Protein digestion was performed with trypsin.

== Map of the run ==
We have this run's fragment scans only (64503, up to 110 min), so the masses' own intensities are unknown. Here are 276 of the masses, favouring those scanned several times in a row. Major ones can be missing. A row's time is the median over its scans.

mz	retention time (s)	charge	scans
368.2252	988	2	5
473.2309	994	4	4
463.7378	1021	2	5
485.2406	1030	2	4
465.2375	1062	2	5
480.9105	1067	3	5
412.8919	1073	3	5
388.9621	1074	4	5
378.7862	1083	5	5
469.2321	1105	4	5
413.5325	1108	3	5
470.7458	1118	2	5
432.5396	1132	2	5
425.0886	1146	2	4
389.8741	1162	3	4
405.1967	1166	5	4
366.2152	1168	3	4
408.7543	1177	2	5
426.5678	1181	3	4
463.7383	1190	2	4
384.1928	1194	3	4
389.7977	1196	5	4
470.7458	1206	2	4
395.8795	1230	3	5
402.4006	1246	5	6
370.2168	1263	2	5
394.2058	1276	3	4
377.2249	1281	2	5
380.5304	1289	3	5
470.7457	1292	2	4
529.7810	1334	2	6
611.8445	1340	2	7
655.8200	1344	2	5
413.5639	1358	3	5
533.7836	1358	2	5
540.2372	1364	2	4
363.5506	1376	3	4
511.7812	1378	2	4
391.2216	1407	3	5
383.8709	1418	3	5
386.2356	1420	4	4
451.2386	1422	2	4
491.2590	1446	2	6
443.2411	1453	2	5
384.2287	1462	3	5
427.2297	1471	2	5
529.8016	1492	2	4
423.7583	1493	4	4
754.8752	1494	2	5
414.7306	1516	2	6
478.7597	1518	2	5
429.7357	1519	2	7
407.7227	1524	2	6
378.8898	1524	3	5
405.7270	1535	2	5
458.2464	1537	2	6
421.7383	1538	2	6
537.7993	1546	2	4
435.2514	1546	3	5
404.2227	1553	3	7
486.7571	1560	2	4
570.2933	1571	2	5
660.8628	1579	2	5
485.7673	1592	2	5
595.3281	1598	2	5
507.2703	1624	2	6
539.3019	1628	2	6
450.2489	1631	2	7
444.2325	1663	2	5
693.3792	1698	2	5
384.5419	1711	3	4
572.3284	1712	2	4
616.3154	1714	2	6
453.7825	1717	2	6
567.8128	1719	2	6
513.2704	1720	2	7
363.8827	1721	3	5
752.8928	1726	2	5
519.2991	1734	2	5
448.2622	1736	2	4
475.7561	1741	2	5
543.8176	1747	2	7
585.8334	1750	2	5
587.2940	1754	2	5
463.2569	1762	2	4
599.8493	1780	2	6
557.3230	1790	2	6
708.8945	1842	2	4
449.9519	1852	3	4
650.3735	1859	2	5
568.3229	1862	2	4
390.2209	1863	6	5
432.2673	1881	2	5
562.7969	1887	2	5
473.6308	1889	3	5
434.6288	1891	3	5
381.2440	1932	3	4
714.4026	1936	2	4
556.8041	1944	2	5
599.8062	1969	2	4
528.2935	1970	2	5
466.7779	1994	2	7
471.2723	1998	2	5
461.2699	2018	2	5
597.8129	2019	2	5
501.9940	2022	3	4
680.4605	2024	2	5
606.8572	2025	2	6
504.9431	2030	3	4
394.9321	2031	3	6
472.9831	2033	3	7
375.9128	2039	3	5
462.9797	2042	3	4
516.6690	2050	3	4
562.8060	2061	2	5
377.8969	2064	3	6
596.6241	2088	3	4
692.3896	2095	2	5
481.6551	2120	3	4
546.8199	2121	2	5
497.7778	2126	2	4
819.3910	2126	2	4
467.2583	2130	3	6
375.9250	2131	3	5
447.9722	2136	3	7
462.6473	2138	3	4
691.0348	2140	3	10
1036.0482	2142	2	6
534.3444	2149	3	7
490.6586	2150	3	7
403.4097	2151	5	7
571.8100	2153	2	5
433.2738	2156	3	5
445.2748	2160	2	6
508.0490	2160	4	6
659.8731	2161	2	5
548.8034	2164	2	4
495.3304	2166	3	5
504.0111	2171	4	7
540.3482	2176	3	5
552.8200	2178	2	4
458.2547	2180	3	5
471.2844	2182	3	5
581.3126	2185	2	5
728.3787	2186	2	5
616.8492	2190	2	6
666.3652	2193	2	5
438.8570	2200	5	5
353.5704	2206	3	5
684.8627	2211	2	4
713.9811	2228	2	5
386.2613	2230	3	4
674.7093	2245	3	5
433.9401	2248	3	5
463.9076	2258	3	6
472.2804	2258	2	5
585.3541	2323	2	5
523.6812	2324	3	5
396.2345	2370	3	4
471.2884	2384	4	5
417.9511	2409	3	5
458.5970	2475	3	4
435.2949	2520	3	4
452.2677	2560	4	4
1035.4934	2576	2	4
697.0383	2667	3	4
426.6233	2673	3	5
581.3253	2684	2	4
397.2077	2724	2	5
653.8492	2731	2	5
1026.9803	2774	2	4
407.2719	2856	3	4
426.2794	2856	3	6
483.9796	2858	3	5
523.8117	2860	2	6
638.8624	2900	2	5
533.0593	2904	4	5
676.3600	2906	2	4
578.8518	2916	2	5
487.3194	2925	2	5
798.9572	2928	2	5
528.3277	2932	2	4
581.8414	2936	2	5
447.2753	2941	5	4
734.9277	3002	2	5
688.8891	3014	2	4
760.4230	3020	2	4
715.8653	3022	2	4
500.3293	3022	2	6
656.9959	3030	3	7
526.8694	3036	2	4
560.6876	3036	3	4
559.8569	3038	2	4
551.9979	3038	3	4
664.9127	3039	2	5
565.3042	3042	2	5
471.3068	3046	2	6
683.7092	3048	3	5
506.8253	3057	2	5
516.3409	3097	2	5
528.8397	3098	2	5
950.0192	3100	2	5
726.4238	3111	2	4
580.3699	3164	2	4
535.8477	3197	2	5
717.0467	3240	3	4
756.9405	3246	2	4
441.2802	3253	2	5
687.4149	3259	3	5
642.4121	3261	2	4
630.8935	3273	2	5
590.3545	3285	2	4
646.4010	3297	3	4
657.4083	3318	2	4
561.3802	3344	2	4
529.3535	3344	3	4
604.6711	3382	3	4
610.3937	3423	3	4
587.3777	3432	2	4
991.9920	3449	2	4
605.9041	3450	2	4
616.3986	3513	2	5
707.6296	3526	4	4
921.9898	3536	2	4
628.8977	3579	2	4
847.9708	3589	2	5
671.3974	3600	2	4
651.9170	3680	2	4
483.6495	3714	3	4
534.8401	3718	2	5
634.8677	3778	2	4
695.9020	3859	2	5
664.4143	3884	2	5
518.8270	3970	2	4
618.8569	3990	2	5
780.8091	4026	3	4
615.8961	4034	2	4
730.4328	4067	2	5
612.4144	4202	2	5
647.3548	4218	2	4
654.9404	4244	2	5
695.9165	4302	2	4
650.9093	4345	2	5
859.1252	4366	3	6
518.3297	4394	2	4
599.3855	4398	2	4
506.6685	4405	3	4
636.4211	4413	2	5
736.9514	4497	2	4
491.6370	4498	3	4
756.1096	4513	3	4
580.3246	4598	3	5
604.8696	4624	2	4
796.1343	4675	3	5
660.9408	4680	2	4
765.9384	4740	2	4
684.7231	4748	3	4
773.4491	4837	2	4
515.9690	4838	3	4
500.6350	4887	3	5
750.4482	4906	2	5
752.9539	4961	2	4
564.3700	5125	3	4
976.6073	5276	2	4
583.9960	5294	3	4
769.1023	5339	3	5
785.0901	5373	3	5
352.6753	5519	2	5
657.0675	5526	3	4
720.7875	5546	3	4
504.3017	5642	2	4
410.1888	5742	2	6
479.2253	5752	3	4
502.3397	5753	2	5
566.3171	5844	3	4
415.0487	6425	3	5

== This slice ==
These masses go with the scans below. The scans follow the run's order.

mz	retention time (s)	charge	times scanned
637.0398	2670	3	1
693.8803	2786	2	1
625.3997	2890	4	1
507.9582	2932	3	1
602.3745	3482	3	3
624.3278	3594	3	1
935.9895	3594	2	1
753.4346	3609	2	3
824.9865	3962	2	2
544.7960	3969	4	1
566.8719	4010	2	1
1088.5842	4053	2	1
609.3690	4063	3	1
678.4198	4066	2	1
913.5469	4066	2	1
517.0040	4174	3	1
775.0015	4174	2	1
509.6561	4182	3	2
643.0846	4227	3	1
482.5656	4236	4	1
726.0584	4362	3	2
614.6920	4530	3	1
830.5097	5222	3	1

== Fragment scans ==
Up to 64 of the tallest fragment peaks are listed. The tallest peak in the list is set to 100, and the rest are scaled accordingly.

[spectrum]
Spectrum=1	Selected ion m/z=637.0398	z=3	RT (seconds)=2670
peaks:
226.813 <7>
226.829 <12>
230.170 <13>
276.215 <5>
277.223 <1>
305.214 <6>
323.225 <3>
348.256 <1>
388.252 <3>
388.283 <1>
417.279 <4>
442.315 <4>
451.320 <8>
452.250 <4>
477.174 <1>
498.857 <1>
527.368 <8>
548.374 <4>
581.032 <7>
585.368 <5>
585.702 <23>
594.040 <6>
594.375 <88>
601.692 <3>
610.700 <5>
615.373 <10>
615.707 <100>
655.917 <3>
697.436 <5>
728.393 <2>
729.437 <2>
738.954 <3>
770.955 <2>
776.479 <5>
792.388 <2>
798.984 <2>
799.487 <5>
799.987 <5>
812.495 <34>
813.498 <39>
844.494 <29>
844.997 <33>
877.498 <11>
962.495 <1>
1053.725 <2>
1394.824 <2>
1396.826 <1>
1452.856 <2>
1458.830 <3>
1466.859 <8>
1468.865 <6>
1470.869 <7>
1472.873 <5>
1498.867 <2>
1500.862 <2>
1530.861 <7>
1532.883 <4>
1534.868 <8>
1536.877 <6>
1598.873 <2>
Best match: [+304.2071]-M[+15.9949]M[+15.9949]GAEGLK[+304.2071]K[+304.2071], 90%
Identified fragments: 615.707: precursor-CH4SO 3+; 527.368: y4 2+; 451.320: y1; 305.214: intact tag; 697.436: y8-CH4SO 2+; 442.315: y2 2+; 452.250: b1; 655.917: y7 2+; 1053.725: y4; 792.388: b5-CH4SO; 729.437: y8 2+; 498.857: y3 2+; 962.495: b7-CH4SO

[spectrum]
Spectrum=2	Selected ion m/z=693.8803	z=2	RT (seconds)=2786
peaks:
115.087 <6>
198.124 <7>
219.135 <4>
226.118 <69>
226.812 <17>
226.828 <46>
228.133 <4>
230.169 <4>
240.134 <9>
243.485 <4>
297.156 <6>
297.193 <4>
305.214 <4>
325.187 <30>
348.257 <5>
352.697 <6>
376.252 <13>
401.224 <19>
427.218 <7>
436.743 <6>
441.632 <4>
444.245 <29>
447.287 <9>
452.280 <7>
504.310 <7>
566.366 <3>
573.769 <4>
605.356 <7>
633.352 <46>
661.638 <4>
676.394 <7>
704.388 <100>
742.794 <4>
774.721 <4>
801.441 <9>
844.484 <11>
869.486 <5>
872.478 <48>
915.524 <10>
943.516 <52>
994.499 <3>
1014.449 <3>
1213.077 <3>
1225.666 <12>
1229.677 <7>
Best match: [+304.2071]-AAGEAPAAPQVT, 99%
Identified fragments: 704.388: b5; 226.118: internal PQ; 943.516: b8; 872.478: b7; 633.352: b4; 325.187: internal PQV; 444.245: y4; 376.252: b1; 844.484: a7; 915.524: a8; 447.287: b2; 240.134: internal APA; 801.441: b6; 427.218: y4-NH3; 676.394: a5; 198.124: internal PQ-CO; 504.310: b3; 605.356: a4; 297.156: internal APQ; 348.257: a1; 228.133: internal QV; 219.135: y2; 305.214: intact tag

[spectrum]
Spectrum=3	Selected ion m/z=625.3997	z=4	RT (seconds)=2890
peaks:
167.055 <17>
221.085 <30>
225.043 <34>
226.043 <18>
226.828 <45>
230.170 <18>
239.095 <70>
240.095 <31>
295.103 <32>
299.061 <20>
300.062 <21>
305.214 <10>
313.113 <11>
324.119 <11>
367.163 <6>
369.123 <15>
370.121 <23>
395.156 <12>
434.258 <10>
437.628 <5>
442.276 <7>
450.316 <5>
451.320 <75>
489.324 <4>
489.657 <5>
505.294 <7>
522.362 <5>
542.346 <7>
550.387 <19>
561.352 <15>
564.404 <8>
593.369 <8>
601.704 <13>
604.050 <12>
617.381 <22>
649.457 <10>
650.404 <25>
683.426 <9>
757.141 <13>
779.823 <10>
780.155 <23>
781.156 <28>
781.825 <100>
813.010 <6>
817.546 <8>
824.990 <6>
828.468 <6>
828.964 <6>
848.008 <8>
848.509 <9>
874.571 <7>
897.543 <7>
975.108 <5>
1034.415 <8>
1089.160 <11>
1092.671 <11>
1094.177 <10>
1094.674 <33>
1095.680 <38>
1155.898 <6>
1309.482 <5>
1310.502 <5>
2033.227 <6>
Best match: [+304.2071]-EAPK[+304.2071]K[+304.2071]SAGPAVVK[+304.2071], 99%
Identified fragments: 451.320: y1; 650.404: b11 3+; 617.381: b10 3+; 550.387: y2; 561.352: b8 3+; 434.258: b1; 305.214: intact tag; 649.457: y3; 683.426: b12 3+; 817.546: y5; 505.294: b2; 542.346: b7 3+; 874.571: y6; 813.010: b7 2+; 489.657: b5 3+; 975.108: b11 2+

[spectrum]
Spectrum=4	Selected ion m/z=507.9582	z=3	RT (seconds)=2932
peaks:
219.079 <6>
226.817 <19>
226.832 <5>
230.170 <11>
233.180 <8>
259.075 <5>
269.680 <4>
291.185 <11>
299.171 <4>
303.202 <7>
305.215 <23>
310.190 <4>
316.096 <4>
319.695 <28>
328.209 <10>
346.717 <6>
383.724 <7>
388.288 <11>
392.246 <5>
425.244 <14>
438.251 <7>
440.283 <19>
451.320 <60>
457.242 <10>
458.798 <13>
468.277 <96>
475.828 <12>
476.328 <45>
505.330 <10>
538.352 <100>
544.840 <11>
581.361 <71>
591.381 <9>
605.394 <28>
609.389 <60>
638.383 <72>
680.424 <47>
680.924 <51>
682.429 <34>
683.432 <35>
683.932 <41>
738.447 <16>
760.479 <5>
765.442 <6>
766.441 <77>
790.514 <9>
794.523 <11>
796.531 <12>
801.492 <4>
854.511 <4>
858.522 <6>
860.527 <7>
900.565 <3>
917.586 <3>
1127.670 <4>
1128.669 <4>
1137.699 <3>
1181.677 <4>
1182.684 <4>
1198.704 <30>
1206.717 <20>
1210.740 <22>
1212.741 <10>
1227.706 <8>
Best match: [+304.2071]-YLGQM[+15.9949]ASK[+304.2071], 99%
Identified fragments: 538.352: y2; 468.277: b1; 766.441: b4; 638.383: b3; 581.361: b2; 609.389: y3; 451.320: y1; 305.215: intact tag; 440.283: a1; 738.447: a4; 591.381: y3-H2O; 219.079: internal M[+15.9949]A; 299.171: internal LGQ; 269.680: y2 2+

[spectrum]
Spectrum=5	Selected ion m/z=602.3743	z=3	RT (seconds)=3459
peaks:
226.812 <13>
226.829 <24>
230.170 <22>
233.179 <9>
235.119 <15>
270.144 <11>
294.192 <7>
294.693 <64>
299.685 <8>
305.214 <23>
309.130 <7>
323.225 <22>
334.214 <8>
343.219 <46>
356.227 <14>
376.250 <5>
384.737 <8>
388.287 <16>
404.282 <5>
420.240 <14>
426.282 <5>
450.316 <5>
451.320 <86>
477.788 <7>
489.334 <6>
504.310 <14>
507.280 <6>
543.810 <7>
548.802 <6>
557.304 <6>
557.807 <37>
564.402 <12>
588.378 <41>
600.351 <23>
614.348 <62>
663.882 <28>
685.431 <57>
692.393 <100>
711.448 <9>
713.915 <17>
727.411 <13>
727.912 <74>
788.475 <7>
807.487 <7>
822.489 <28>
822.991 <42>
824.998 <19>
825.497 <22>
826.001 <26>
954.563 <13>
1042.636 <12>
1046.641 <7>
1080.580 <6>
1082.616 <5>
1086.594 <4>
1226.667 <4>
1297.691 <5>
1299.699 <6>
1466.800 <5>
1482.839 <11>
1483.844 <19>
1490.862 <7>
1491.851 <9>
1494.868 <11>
Best match: [+304.2071]-K[+304.2071]NFGADLK[+304.2071], 90%
Identified fragments: 451.320: y1; 305.214: intact tag; 954.563: y6; 564.402: y2; 477.788: y6 2+; 807.487: y5; 426.282: b2 2+

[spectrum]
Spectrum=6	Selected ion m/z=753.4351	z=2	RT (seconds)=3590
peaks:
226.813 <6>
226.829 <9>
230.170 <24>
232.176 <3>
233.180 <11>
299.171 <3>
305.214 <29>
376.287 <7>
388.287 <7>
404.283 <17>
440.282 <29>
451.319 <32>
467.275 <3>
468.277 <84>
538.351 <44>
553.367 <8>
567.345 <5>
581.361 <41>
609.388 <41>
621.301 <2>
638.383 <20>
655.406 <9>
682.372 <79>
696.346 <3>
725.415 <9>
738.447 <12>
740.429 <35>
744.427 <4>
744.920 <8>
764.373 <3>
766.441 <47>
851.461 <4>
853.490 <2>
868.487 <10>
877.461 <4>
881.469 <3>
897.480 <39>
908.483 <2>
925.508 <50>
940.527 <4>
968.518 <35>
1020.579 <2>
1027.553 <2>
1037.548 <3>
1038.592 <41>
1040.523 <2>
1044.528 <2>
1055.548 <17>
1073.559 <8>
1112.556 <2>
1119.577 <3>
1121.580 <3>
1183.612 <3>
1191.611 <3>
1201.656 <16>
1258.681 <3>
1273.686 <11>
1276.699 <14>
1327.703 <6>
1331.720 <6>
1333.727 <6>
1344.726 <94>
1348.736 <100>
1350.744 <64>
Against scan 4, this peptide measures about 16.00 Da lighter. Recurring here: that scan's b1, b2, b3, b4, y1, y2 and y3.
Best match: [+304.2071]-YLGQMASK[+304.2071], 99%
Identified fragments: 468.277: b1; 925.508: y6; 766.441: b4; 538.351: y2; 609.388: y3; 1038.592: y7; 581.361: b2; 897.480: b5; 740.429: y4; 968.518: b6; 451.319: y1; 440.282: a1; 305.214: intact tag; 638.383: b3; 1055.548: b7; 738.447: a4; 868.487: y5; 744.920: precursor-NH3 2+; 553.367: a2; 940.527: a6; 744.427: precursor-H2O 2+; 851.461: y5-NH3; 1037.548: b7-H2O; 299.171: internal LGQ; 1027.553: a7; 908.483: y6-NH3; 1020.579: y7-H2O

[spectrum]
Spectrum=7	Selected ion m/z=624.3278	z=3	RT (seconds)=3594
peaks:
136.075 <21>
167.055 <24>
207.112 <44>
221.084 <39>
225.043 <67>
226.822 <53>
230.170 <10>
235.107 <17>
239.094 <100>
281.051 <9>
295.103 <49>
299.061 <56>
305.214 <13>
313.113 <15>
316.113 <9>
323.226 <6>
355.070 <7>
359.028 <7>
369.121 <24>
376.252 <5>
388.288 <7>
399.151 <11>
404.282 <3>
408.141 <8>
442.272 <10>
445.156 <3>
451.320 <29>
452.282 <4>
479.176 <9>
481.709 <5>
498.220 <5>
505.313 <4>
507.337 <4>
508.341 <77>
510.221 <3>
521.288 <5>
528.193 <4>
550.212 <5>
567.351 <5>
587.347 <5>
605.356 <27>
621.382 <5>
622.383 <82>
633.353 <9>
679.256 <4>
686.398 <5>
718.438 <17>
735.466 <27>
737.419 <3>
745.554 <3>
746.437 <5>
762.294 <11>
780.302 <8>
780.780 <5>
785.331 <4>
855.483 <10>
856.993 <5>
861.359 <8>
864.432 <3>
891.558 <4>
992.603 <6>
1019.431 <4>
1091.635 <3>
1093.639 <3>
Best match: AYEDAETVTGVINGK[+304.2071], 99%
Identified fragments: 622.383: y3; 508.341: y2; 207.112: a2; 451.320: y1; 735.466: y4; 605.356: y3-NH3; 136.075: imm. Y; 718.438: y4-NH3; 235.107: b2; 305.214: intact tag; 762.294: b7-H2O; 479.176: b4; 316.113: internal EDA; 780.302: b7; 408.141: internal YED; 861.359: b8-H2O; 992.603: y7; 550.212: b5; 679.256: b6; 1019.431: b10-H2O; 891.558: y6; 445.156: internal EDAE

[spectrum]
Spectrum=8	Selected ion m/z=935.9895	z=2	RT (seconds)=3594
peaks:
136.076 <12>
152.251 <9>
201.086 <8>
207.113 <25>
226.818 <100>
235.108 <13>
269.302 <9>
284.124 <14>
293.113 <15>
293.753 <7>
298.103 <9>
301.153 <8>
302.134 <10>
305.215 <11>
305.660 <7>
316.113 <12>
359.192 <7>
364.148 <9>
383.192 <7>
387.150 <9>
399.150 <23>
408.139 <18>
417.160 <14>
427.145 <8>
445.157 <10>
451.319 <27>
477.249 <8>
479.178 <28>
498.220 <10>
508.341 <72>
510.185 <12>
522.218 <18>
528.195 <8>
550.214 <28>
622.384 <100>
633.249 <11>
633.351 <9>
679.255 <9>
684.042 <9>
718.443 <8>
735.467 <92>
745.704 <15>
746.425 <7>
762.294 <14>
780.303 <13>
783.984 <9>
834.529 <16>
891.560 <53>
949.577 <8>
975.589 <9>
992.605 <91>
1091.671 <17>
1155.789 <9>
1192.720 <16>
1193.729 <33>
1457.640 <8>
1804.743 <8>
Same neutral mass as scan 7, in a different charge state and at about the same time. Recurring here: that scan's b6, b7, y1, y2, y3, y4, y6 and y7.
Best match: AYEDAETVTGVINGK[+304.2071], 99%
Identified fragments: 622.384: y3; 735.467: y4; 992.605: y7; 508.341: y2; 891.560: y6; 550.214: b5; 479.178: b4; 451.319: y1; 207.113: a2; 408.139: internal YED; 522.218: a5; 1091.671: y8; 1192.720: y9; 834.529: y5; 293.113: internal YE; 762.294: b7-H2O; 284.124: internal AET-H2O; 417.160: internal DAET; 780.303: b7; 235.108: b2; 136.076: imm. Y; 316.113: internal EDA; 305.215: intact tag; 445.157: internal EDAE; 302.134: internal AET; 298.103: internal EDA-H2O; 364.148: b3; 679.255: b6; 201.086: internal AE; 718.443: y4-NH3; 359.192: internal TVTG

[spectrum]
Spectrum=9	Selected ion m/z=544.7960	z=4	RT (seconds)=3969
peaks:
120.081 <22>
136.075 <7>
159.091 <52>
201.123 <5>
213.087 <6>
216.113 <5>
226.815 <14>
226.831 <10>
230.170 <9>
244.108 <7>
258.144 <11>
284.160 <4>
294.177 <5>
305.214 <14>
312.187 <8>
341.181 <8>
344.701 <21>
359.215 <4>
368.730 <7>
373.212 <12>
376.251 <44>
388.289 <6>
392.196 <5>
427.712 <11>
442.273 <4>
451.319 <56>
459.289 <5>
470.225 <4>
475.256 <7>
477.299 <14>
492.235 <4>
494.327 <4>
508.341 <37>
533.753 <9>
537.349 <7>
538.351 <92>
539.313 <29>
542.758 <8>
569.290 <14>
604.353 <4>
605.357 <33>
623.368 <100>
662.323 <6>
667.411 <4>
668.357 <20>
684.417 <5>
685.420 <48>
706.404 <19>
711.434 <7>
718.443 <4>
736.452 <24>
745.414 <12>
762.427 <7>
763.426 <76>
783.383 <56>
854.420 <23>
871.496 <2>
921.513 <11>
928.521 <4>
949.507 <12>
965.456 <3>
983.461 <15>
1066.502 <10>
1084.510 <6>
Best match: [+304.2071]-AYEDAETVTGVIN[+0.9840]GK[+304.2071], 99%
Identified fragments: 623.368: y3; 451.319: y1; 783.383: b4; 376.251: b1; 508.341: y2; 605.357: y3-H2O; 539.313: b2; 736.452: y4; 854.420: b5; 668.357: b3; 983.461: b6; 305.214: intact tag; 258.144: internal VTG; 1066.502: b7-H2O; 312.187: y3 2+; 368.730: y4 2+; 136.075: imm. Y; 1084.510: b7; 201.123: internal TV; 718.443: y4-H2O; 965.456: b6-H2O

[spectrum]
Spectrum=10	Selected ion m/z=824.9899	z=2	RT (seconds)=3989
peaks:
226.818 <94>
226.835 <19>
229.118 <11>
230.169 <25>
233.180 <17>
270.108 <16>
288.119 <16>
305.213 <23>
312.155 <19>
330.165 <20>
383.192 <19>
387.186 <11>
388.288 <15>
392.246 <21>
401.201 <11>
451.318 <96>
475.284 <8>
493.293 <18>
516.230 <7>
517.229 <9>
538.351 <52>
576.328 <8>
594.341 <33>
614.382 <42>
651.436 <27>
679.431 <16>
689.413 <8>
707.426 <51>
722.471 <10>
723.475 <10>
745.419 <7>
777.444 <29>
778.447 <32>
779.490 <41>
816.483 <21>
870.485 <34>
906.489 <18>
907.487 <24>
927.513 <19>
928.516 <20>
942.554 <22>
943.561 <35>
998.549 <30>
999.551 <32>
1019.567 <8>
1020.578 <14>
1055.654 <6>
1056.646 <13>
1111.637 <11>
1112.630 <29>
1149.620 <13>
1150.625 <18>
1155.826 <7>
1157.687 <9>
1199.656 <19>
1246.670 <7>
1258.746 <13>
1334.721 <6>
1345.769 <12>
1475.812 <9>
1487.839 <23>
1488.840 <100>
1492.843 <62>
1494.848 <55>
Best match: [+304.2071]-STTLYGALSK[+304.2071], 99%
Identified fragments: 451.318: y1; 538.351: y2; 707.426: b4; 779.490: y5; 870.485: b5; 594.341: b3; 999.551: b7 13C; 998.549: b7; 651.436: y3; 305.213: intact tag; 942.554: y6; 392.246: b1; 816.483: precursor-NH3 2+; 928.516: b6 13C; 927.513: b6; 493.293: b2; 679.431: a4; 1111.637: b8; 722.471: y4; 689.413: b4-H2O; 576.328: b3-H2O; 475.284: b2-H2O; 1055.654: y7

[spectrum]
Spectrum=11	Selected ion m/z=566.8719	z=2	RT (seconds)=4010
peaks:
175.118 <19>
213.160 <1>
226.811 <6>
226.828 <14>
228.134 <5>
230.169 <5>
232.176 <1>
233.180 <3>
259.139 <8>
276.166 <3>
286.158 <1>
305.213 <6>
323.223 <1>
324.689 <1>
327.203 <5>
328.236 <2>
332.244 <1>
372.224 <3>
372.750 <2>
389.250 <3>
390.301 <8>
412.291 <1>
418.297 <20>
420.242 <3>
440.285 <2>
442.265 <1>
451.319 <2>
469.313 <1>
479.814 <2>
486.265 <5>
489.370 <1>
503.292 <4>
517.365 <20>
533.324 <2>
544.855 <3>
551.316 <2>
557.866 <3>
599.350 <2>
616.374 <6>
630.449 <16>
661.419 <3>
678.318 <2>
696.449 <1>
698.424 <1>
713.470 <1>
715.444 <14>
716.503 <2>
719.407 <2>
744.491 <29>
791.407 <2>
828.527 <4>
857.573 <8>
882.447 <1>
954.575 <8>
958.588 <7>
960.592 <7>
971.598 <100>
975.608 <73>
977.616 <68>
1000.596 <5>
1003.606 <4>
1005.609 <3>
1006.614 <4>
Best match: [+304.2071]-IVINITR, 99%
Identified fragments: 744.491: b4; 517.365: b2; 418.297: b1; 175.118: y1; 630.449: b3; 715.444: y6; 259.139: y2-NH3; 390.301: a1; 857.573: b5; 616.374: y5; 305.213: intact tag; 486.265: y4-NH3; 327.203: internal VIN; 503.292: y4; 276.166: y2; 389.250: y3; 557.866: precursor-H2O 2+; 372.224: y3-NH3; 599.350: y5-NH3; 440.285: internal VINI; 489.370: a2; 442.265: internal INIT; 698.424: y6-NH3

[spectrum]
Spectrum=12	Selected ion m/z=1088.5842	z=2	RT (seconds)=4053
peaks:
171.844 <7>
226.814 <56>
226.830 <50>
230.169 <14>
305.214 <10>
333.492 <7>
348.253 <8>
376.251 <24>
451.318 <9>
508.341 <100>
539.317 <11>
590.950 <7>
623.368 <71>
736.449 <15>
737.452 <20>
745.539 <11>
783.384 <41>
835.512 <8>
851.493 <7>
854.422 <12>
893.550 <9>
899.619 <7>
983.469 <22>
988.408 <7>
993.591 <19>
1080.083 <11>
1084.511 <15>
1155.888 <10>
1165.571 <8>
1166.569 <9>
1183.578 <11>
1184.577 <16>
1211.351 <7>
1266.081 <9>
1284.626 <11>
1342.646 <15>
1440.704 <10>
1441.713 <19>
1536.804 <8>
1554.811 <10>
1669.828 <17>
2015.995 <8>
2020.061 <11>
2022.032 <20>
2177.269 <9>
Same neutral mass as scan 9, in a different charge state. The peaks in common include that scan's b4, b5, b6, b7, y1, y2, y3 and y4.
Best match: [+304.2071]-AYEDAETVTGVIN[+0.9840]GK[+304.2071], 99%
Identified fragments: 508.341: y2; 623.368: y3; 783.384: b4; 376.251: b1; 983.469: b6; 993.591: y7; 736.449: y4; 1084.511: b7; 854.422: b5; 539.317: b2; 1284.626: b9; 1183.578: b8; 1440.704: b11; 305.214: intact tag; 451.318: y1; 1166.569: b8-H2O 13C; 1165.571: b8-H2O; 348.253: a1; 835.512: y5

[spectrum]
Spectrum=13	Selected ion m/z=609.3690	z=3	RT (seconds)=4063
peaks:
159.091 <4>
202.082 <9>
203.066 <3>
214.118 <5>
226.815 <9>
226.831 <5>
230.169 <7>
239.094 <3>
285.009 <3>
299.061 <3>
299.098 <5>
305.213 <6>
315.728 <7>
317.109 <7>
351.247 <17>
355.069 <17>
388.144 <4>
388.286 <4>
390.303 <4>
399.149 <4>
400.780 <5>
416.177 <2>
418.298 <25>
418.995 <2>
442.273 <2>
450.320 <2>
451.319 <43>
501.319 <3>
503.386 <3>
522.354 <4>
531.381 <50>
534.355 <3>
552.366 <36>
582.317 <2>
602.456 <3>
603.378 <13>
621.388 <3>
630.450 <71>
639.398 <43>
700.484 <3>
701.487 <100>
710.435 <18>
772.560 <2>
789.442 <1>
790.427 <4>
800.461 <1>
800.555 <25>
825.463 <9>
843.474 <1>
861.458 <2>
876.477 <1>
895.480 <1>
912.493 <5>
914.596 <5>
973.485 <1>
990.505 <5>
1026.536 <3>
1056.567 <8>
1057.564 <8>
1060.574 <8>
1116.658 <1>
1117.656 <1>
Best match: [+304.2071]-LIVAVNSDASTK[+304.2071], 99%
Identified fragments: 701.487: b4; 630.450: b3; 531.381: b2; 451.319: y1; 639.398: y3; 552.366: y2; 418.298: b1; 800.555: b5; 710.435: y4; 825.463: y5; 202.082: internal NS; 317.109: internal NSD; 305.213: intact tag; 912.493: y6; 214.118: internal VN; 299.098: internal NSD-H2O; 914.596: b6; 390.303: a1; 388.144: internal NSDA; 503.386: a2; 621.388: y3-H2O; 203.066: internal SD; 1026.536: y7; 602.456: a3; 534.355: y2-H2O; 416.177: internal VNSD; 772.560: a5; 1117.656: b8 13C; 1116.658: b8

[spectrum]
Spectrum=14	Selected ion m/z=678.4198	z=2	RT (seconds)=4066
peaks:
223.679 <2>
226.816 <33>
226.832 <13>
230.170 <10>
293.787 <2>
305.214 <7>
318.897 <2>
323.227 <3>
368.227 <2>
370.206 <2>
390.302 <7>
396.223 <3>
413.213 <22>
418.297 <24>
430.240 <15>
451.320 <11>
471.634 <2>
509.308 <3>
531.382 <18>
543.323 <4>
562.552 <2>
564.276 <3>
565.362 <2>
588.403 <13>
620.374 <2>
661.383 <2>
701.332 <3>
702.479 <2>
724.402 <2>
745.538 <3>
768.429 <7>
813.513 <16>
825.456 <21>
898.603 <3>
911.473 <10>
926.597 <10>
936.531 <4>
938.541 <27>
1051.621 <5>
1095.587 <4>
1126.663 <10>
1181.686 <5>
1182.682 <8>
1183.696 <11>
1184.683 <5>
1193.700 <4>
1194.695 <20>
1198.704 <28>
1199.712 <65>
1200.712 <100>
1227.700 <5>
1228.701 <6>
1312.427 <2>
Best match: [+304.2071]-LLGPQLPGTR, 99%
Identified fragments: 938.541: y9; 418.297: b1; 413.213: y4-NH3; 825.456: y8; 531.382: b2; 813.513: b5; 430.240: y4; 588.403: b3; 926.597: b6; 768.429: y7; 390.302: a1; 305.214: intact tag; 543.323: y5; 396.223: internal LGPQ; 898.603: a6

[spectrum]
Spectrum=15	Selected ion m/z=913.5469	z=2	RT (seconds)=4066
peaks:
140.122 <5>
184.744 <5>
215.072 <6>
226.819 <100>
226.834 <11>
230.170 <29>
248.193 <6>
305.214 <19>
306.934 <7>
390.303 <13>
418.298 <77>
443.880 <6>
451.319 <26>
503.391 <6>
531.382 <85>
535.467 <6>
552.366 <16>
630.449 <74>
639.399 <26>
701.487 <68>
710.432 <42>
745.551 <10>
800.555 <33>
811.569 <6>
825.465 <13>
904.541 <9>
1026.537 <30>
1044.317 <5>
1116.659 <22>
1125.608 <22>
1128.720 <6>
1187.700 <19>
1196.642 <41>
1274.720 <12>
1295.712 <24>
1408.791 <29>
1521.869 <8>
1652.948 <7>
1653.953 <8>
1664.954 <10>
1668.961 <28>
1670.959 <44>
Same neutral mass as scan 13, in a different charge state and at about the same time. Shared peaks include that scan's b5, b8, y1, y2, y3, y4, y5 and y7.
Best match: [+304.2071]-LIVAVNSDASTK[+304.2071], 99%
Identified fragments: 531.382: b2; 418.298: b1; 630.449: b3; 701.487: b4; 710.432: y4; 1196.642: y9; 800.555: b5; 1026.537: y7; 1408.791: y11; 639.399: y3; 451.319: y1; 1295.712: y10; 1116.659: b8; 1125.608: y8; 305.214: intact tag; 1187.700: b9; 552.366: y2; 390.303: a1; 825.465: y5; 1274.720: b10; 904.541: precursor-H2O 2+; 503.391: a2

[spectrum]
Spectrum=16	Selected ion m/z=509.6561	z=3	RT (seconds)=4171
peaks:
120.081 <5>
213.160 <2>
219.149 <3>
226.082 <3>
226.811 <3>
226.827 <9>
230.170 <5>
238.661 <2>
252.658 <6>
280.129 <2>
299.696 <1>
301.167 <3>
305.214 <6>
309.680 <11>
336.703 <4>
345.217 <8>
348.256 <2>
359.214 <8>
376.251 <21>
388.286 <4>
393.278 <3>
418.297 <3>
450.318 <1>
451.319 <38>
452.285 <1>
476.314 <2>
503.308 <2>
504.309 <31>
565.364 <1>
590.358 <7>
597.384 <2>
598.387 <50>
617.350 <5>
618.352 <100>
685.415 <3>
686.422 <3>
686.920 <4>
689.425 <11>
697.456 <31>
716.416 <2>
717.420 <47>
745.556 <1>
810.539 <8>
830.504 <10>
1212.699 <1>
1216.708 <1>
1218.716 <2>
Best match: [+304.2071]-AQNVIVFK[+304.2071], 99%
Identified fragments: 618.352: b3; 598.387: y2; 717.420: b4; 451.319: y1; 697.456: y3; 504.309: b2; 376.251: b1; 689.425: a4; 830.504: b5; 810.539: y4; 590.358: a3; 305.214: intact tag; 120.081: imm. F; 348.256: a1; 213.160: internal VI; 476.314: a2; 299.696: y2 2+

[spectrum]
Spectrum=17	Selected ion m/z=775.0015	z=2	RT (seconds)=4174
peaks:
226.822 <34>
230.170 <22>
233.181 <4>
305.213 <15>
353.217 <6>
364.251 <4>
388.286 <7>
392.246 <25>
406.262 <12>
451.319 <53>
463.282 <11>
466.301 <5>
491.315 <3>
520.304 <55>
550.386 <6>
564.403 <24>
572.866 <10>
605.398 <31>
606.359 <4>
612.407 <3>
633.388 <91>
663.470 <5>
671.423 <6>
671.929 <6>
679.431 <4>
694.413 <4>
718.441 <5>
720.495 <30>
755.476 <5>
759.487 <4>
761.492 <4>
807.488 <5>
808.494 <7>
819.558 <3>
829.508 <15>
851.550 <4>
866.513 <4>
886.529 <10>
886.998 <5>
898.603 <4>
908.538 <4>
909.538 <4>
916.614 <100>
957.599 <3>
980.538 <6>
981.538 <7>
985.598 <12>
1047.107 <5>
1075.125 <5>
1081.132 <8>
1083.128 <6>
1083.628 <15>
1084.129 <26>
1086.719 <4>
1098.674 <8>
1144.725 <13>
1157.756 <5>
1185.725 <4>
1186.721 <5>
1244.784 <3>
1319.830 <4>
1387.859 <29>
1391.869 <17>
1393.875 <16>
Best match: [+304.2071]-SAGIPVGVIK[+304.2071], 99%
Identified fragments: 916.614: y6; 633.388: b4; 520.304: b3; 451.319: y1; 720.495: y4; 392.246: b1; 564.403: y2; 829.508: b6; 305.213: intact tag; 985.598: b8; 463.282: b2; 886.529: b7; 1098.674: b9; 353.217: internal PVGV; 663.470: y3; 1157.756: y9; 466.301: internal PVGVI; 1086.719: y8; 364.251: a1; 819.558: y5; 957.599: a8
Likely co-fragmented peptide: [+304.2071]-SVNIFDK[+304.2071]TGAEVK[+304.2071]/3 at m/z 774.13, with 491.315: b2; 550.386: y2; 679.431: y3; 718.441: b4; 807.488: y5; 908.538: y6; 980.538: b6

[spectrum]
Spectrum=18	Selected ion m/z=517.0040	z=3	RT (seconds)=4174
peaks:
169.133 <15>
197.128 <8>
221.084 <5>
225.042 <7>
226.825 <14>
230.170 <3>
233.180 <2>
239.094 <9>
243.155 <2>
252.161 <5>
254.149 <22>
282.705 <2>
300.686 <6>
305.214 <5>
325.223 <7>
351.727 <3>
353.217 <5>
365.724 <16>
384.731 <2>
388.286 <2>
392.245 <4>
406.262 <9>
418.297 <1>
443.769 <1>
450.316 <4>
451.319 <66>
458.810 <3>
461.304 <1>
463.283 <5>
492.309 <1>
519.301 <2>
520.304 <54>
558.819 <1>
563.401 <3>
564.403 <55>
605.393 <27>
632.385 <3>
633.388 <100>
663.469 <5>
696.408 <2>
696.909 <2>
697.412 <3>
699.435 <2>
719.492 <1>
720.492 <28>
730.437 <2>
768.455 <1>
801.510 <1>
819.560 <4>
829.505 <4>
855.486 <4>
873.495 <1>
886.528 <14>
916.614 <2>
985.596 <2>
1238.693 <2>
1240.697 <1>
The same neutral mass as scan 17, at another charge and at about the same time. Shared peaks include scan 17's b7, b8, y1, y2, y3, y4, y5 and y6.
Best match: [+304.2071]-SAGIPVGVIK[+304.2071], 99%
Identified fragments: 633.388: b4; 451.319: y1; 564.403: y2; 520.304: b3; 720.492: y4; 605.393: a4; 254.149: internal PVG; 169.133: internal PV-CO; 886.528: b7; 197.128: internal PV; 463.283: b2; 353.217: internal PVGV; 305.214: intact tag; 663.469: y3; 829.505: b6; 392.245: b1; 819.560: y5; 458.810: y6 2+; 282.705: y2 2+; 916.614: y6; 985.596: b8; 730.437: b5; 492.309: a3; 801.510: a6

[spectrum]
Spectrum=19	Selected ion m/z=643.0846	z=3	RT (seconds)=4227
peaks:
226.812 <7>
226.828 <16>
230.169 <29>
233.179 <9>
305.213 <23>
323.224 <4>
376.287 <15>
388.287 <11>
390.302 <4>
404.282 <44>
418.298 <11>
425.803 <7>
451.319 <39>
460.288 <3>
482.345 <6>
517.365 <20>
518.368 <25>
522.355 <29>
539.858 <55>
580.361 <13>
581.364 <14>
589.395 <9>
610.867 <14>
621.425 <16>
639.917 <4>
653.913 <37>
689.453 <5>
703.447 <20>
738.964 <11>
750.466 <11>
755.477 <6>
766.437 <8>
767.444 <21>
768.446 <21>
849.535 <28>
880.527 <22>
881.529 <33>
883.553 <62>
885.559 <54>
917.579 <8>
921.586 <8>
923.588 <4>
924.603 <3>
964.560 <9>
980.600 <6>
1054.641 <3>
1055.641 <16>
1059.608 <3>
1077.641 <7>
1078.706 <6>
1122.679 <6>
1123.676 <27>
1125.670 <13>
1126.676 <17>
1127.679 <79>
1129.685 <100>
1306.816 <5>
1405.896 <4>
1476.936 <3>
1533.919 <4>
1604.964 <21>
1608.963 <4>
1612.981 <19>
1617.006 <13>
Best match: [+304.2071]-LK[+304.2071]LDVEVAK[+304.2071], 99%
Identified fragments: 539.858: b4 2+; 451.319: y1; 653.913: b6 2+; 522.355: y2; 849.535: y5; 305.213: intact tag; 703.447: b7 2+; 621.425: y3; 738.964: b8 2+; 750.466: y4; 418.298: b1; 964.560: y6; 589.395: b5 2+; 425.803: b2 2+; 1077.641: y7; 755.477: y8 2+; 482.345: b3 2+; 1078.706: b4; 1306.816: b6; 390.302: a1; 1405.896: b7; 1476.936: b8

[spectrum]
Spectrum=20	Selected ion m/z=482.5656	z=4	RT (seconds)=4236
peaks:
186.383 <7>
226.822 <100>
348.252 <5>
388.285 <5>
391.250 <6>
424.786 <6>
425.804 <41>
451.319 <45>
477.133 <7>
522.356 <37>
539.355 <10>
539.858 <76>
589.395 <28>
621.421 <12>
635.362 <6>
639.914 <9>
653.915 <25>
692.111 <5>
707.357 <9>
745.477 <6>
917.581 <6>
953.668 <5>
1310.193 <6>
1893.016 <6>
Same neutral mass as scan 19, in a different charge state and at about the same time. Shared peaks include scan 19's b2 2+, b4 2+, b5 2+, b6 2+, y1, y2 and y3.
Best match: [+304.2071]-LK[+304.2071]LDVEVAK[+304.2071], 99%
Identified fragments: 539.858: b4 2+; 451.319: y1; 425.804: b2 2+; 522.356: y2; 589.395: b5 2+; 653.915: b6 2+; 621.421: y3

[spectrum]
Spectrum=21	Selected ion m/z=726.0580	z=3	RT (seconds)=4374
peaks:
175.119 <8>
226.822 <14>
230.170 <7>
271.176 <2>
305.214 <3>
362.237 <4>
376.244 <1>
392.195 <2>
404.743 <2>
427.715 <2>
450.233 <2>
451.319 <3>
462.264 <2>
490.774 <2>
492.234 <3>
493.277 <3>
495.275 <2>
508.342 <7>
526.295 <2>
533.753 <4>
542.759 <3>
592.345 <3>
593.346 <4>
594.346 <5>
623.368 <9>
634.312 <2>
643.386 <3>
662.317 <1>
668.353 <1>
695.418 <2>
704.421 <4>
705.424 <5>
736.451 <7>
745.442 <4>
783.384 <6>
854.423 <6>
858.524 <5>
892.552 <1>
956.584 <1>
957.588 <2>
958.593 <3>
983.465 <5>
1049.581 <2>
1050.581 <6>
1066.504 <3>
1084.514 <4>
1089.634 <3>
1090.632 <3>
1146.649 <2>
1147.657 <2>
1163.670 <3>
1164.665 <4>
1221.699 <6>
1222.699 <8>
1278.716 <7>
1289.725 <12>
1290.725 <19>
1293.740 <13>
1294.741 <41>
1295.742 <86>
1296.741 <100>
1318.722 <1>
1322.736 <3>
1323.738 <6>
Same neutral mass as scan 12, in a different charge state, but 5 min later. Shared peaks include scan 12's b4, b5, b6, b7, y1, y2, y3 and y4.
Best match: [+304.2071]-AYEDAETVTGVIN[+0.9840]GK[+304.2071], 90%
Identified fragments: 623.368: y3; 508.342: y2; 736.451: y4; 783.384: b4; 854.423: b5; 983.465: b6; 1084.514: b7; 1066.504: b7-H2O; 1322.736: y10; 451.319: y1; 305.214: intact tag; 668.353: b3; 892.552: y6

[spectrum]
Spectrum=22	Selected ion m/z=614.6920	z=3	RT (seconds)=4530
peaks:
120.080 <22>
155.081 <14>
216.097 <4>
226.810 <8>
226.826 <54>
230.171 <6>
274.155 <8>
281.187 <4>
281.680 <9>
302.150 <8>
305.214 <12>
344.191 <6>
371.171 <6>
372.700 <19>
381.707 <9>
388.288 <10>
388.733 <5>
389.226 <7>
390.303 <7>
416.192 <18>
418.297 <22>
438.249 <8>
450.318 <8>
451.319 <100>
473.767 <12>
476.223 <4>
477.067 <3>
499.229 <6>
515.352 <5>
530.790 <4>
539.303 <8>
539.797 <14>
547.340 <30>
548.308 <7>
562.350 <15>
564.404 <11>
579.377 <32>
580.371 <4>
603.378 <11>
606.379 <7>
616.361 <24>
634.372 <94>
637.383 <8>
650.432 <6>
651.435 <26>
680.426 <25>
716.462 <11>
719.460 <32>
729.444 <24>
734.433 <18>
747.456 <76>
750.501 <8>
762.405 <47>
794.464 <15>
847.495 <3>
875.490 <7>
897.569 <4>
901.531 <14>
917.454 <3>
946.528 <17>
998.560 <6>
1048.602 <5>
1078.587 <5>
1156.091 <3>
Best match: [+304.2071]-LESIPGFNTQK[+304.2071], 99%
Identified fragments: 451.319: y1; 634.372: b3; 747.456: b4; 579.377: y2; 719.460: a4; 547.340: b2; 680.426: y3; 616.361: b3-H2O; 729.444: b4-H2O; 120.080: imm. F; 418.297: b1; 416.192: internal PGFN; 562.350: y2-NH3; 794.464: y4; 155.081: internal PG; 901.531: b6; 539.797: y7-NH3 2+; 305.214: intact tag; 281.680: y2-NH3 2+; 302.150: internal PGF; 539.303: y7-H2O 2+; 548.308: y7 2+; 606.379: a3; 390.303: a1; 389.226: y4-NH3 2+; 998.560: y6; 388.733: y4-H2O 2+; 1048.602: b7; 1078.587: y7-NH3; 216.097: internal NT
Likely co-fragmented peptide: [+304.2071]-GQNTGIAFVSLK[+304.2071]/3 at m/z 615.04, with 564.404: y2; 651.435: y3; 750.501: y4; 762.405: b5; 875.490: b6; 897.569: y5; 946.528: b7

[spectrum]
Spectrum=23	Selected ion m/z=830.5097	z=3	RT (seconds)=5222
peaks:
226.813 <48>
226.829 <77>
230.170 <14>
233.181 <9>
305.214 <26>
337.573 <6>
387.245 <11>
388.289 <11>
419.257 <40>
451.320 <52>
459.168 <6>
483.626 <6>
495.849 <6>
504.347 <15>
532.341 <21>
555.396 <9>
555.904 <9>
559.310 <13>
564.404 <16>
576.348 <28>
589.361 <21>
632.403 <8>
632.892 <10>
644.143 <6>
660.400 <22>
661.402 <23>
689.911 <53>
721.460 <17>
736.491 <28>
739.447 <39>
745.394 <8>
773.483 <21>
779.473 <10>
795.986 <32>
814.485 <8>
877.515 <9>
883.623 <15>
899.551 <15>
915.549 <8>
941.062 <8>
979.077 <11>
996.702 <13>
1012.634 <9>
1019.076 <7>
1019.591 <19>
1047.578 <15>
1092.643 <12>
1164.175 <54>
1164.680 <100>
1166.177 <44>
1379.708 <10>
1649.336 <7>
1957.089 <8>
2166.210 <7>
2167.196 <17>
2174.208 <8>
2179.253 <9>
Best match: [+304.2071]-K[+304.2071]LADDINVLYTAIK[+304.2071], 99%
Identified fragments: 689.911: b7 2+; 451.320: y1; 739.447: b8 2+; 795.986: b9 2+; 576.348: b5 2+; 736.491: y4; 305.214: intact tag; 661.402: y9-NH3 2+; 564.404: y2; 899.551: y5; 632.892: b6 2+; 1012.634: y6; 877.515: b10 2+

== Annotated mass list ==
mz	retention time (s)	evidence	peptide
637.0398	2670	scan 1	[+304.2071]-M[+15.9949]M[+15.9949]GAEGLK[+304.2071]K[+304.2071]
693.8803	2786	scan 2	[+304.2071]-AAGEAPAAPQVT
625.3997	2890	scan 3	[+304.2071]-EAPK[+304.2071]K[+304.2071]SAGPAVVK[+304.2071]
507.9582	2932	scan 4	[+304.2071]-YLGQM[+15.9949]ASK[+304.2071]
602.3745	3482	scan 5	[+304.2071]-K[+304.2071]NFGADLK[+304.2071]
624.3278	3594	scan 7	AYEDAETVTGVINGK[+304.2071]
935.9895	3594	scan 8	AYEDAETVTGVINGK[+304.2071]
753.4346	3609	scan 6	[+304.2071]-YLGQMASK[+304.2071]
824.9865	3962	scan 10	[+304.2071]-STTLYGALSK[+304.2071]
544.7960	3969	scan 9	[+304.2071]-AYEDAETVTGVIN[+0.9840]GK[+304.2071]
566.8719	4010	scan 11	[+304.2071]-IVINITR
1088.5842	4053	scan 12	[+304.2071]-AYEDAETVTGVIN[+0.9840]GK[+304.2071]
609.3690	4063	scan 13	[+304.2071]-LIVAVNSDASTK[+304.2071]
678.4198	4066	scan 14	[+304.2071]-LLGPQLPGTR
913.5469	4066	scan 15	[+304.2071]-LIVAVNSDASTK[+304.2071]
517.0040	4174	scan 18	[+304.2071]-SAGIPVGVIK[+304.2071]
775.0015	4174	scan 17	[+304.2071]-SAGIPVGVIK[+304.2071]
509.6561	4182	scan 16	[+304.2071]-AQNVIVFK[+304.2071]
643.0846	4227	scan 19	[+304.2071]-LK[+304.2071]LDVEVAK[+304.2071]
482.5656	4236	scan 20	[+304.2071]-LK[+304.2071]LDVEVAK[+304.2071]
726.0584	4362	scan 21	[+304.2071]-AYEDAETVTGVIN[+0.9840]GK[+304.2071]
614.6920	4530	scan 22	[+304.2071]-LESIPGFNTQK[+304.2071]
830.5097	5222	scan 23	[+304.2071]-K[+304.2071]LADDINVLYTAIK[+304.2071]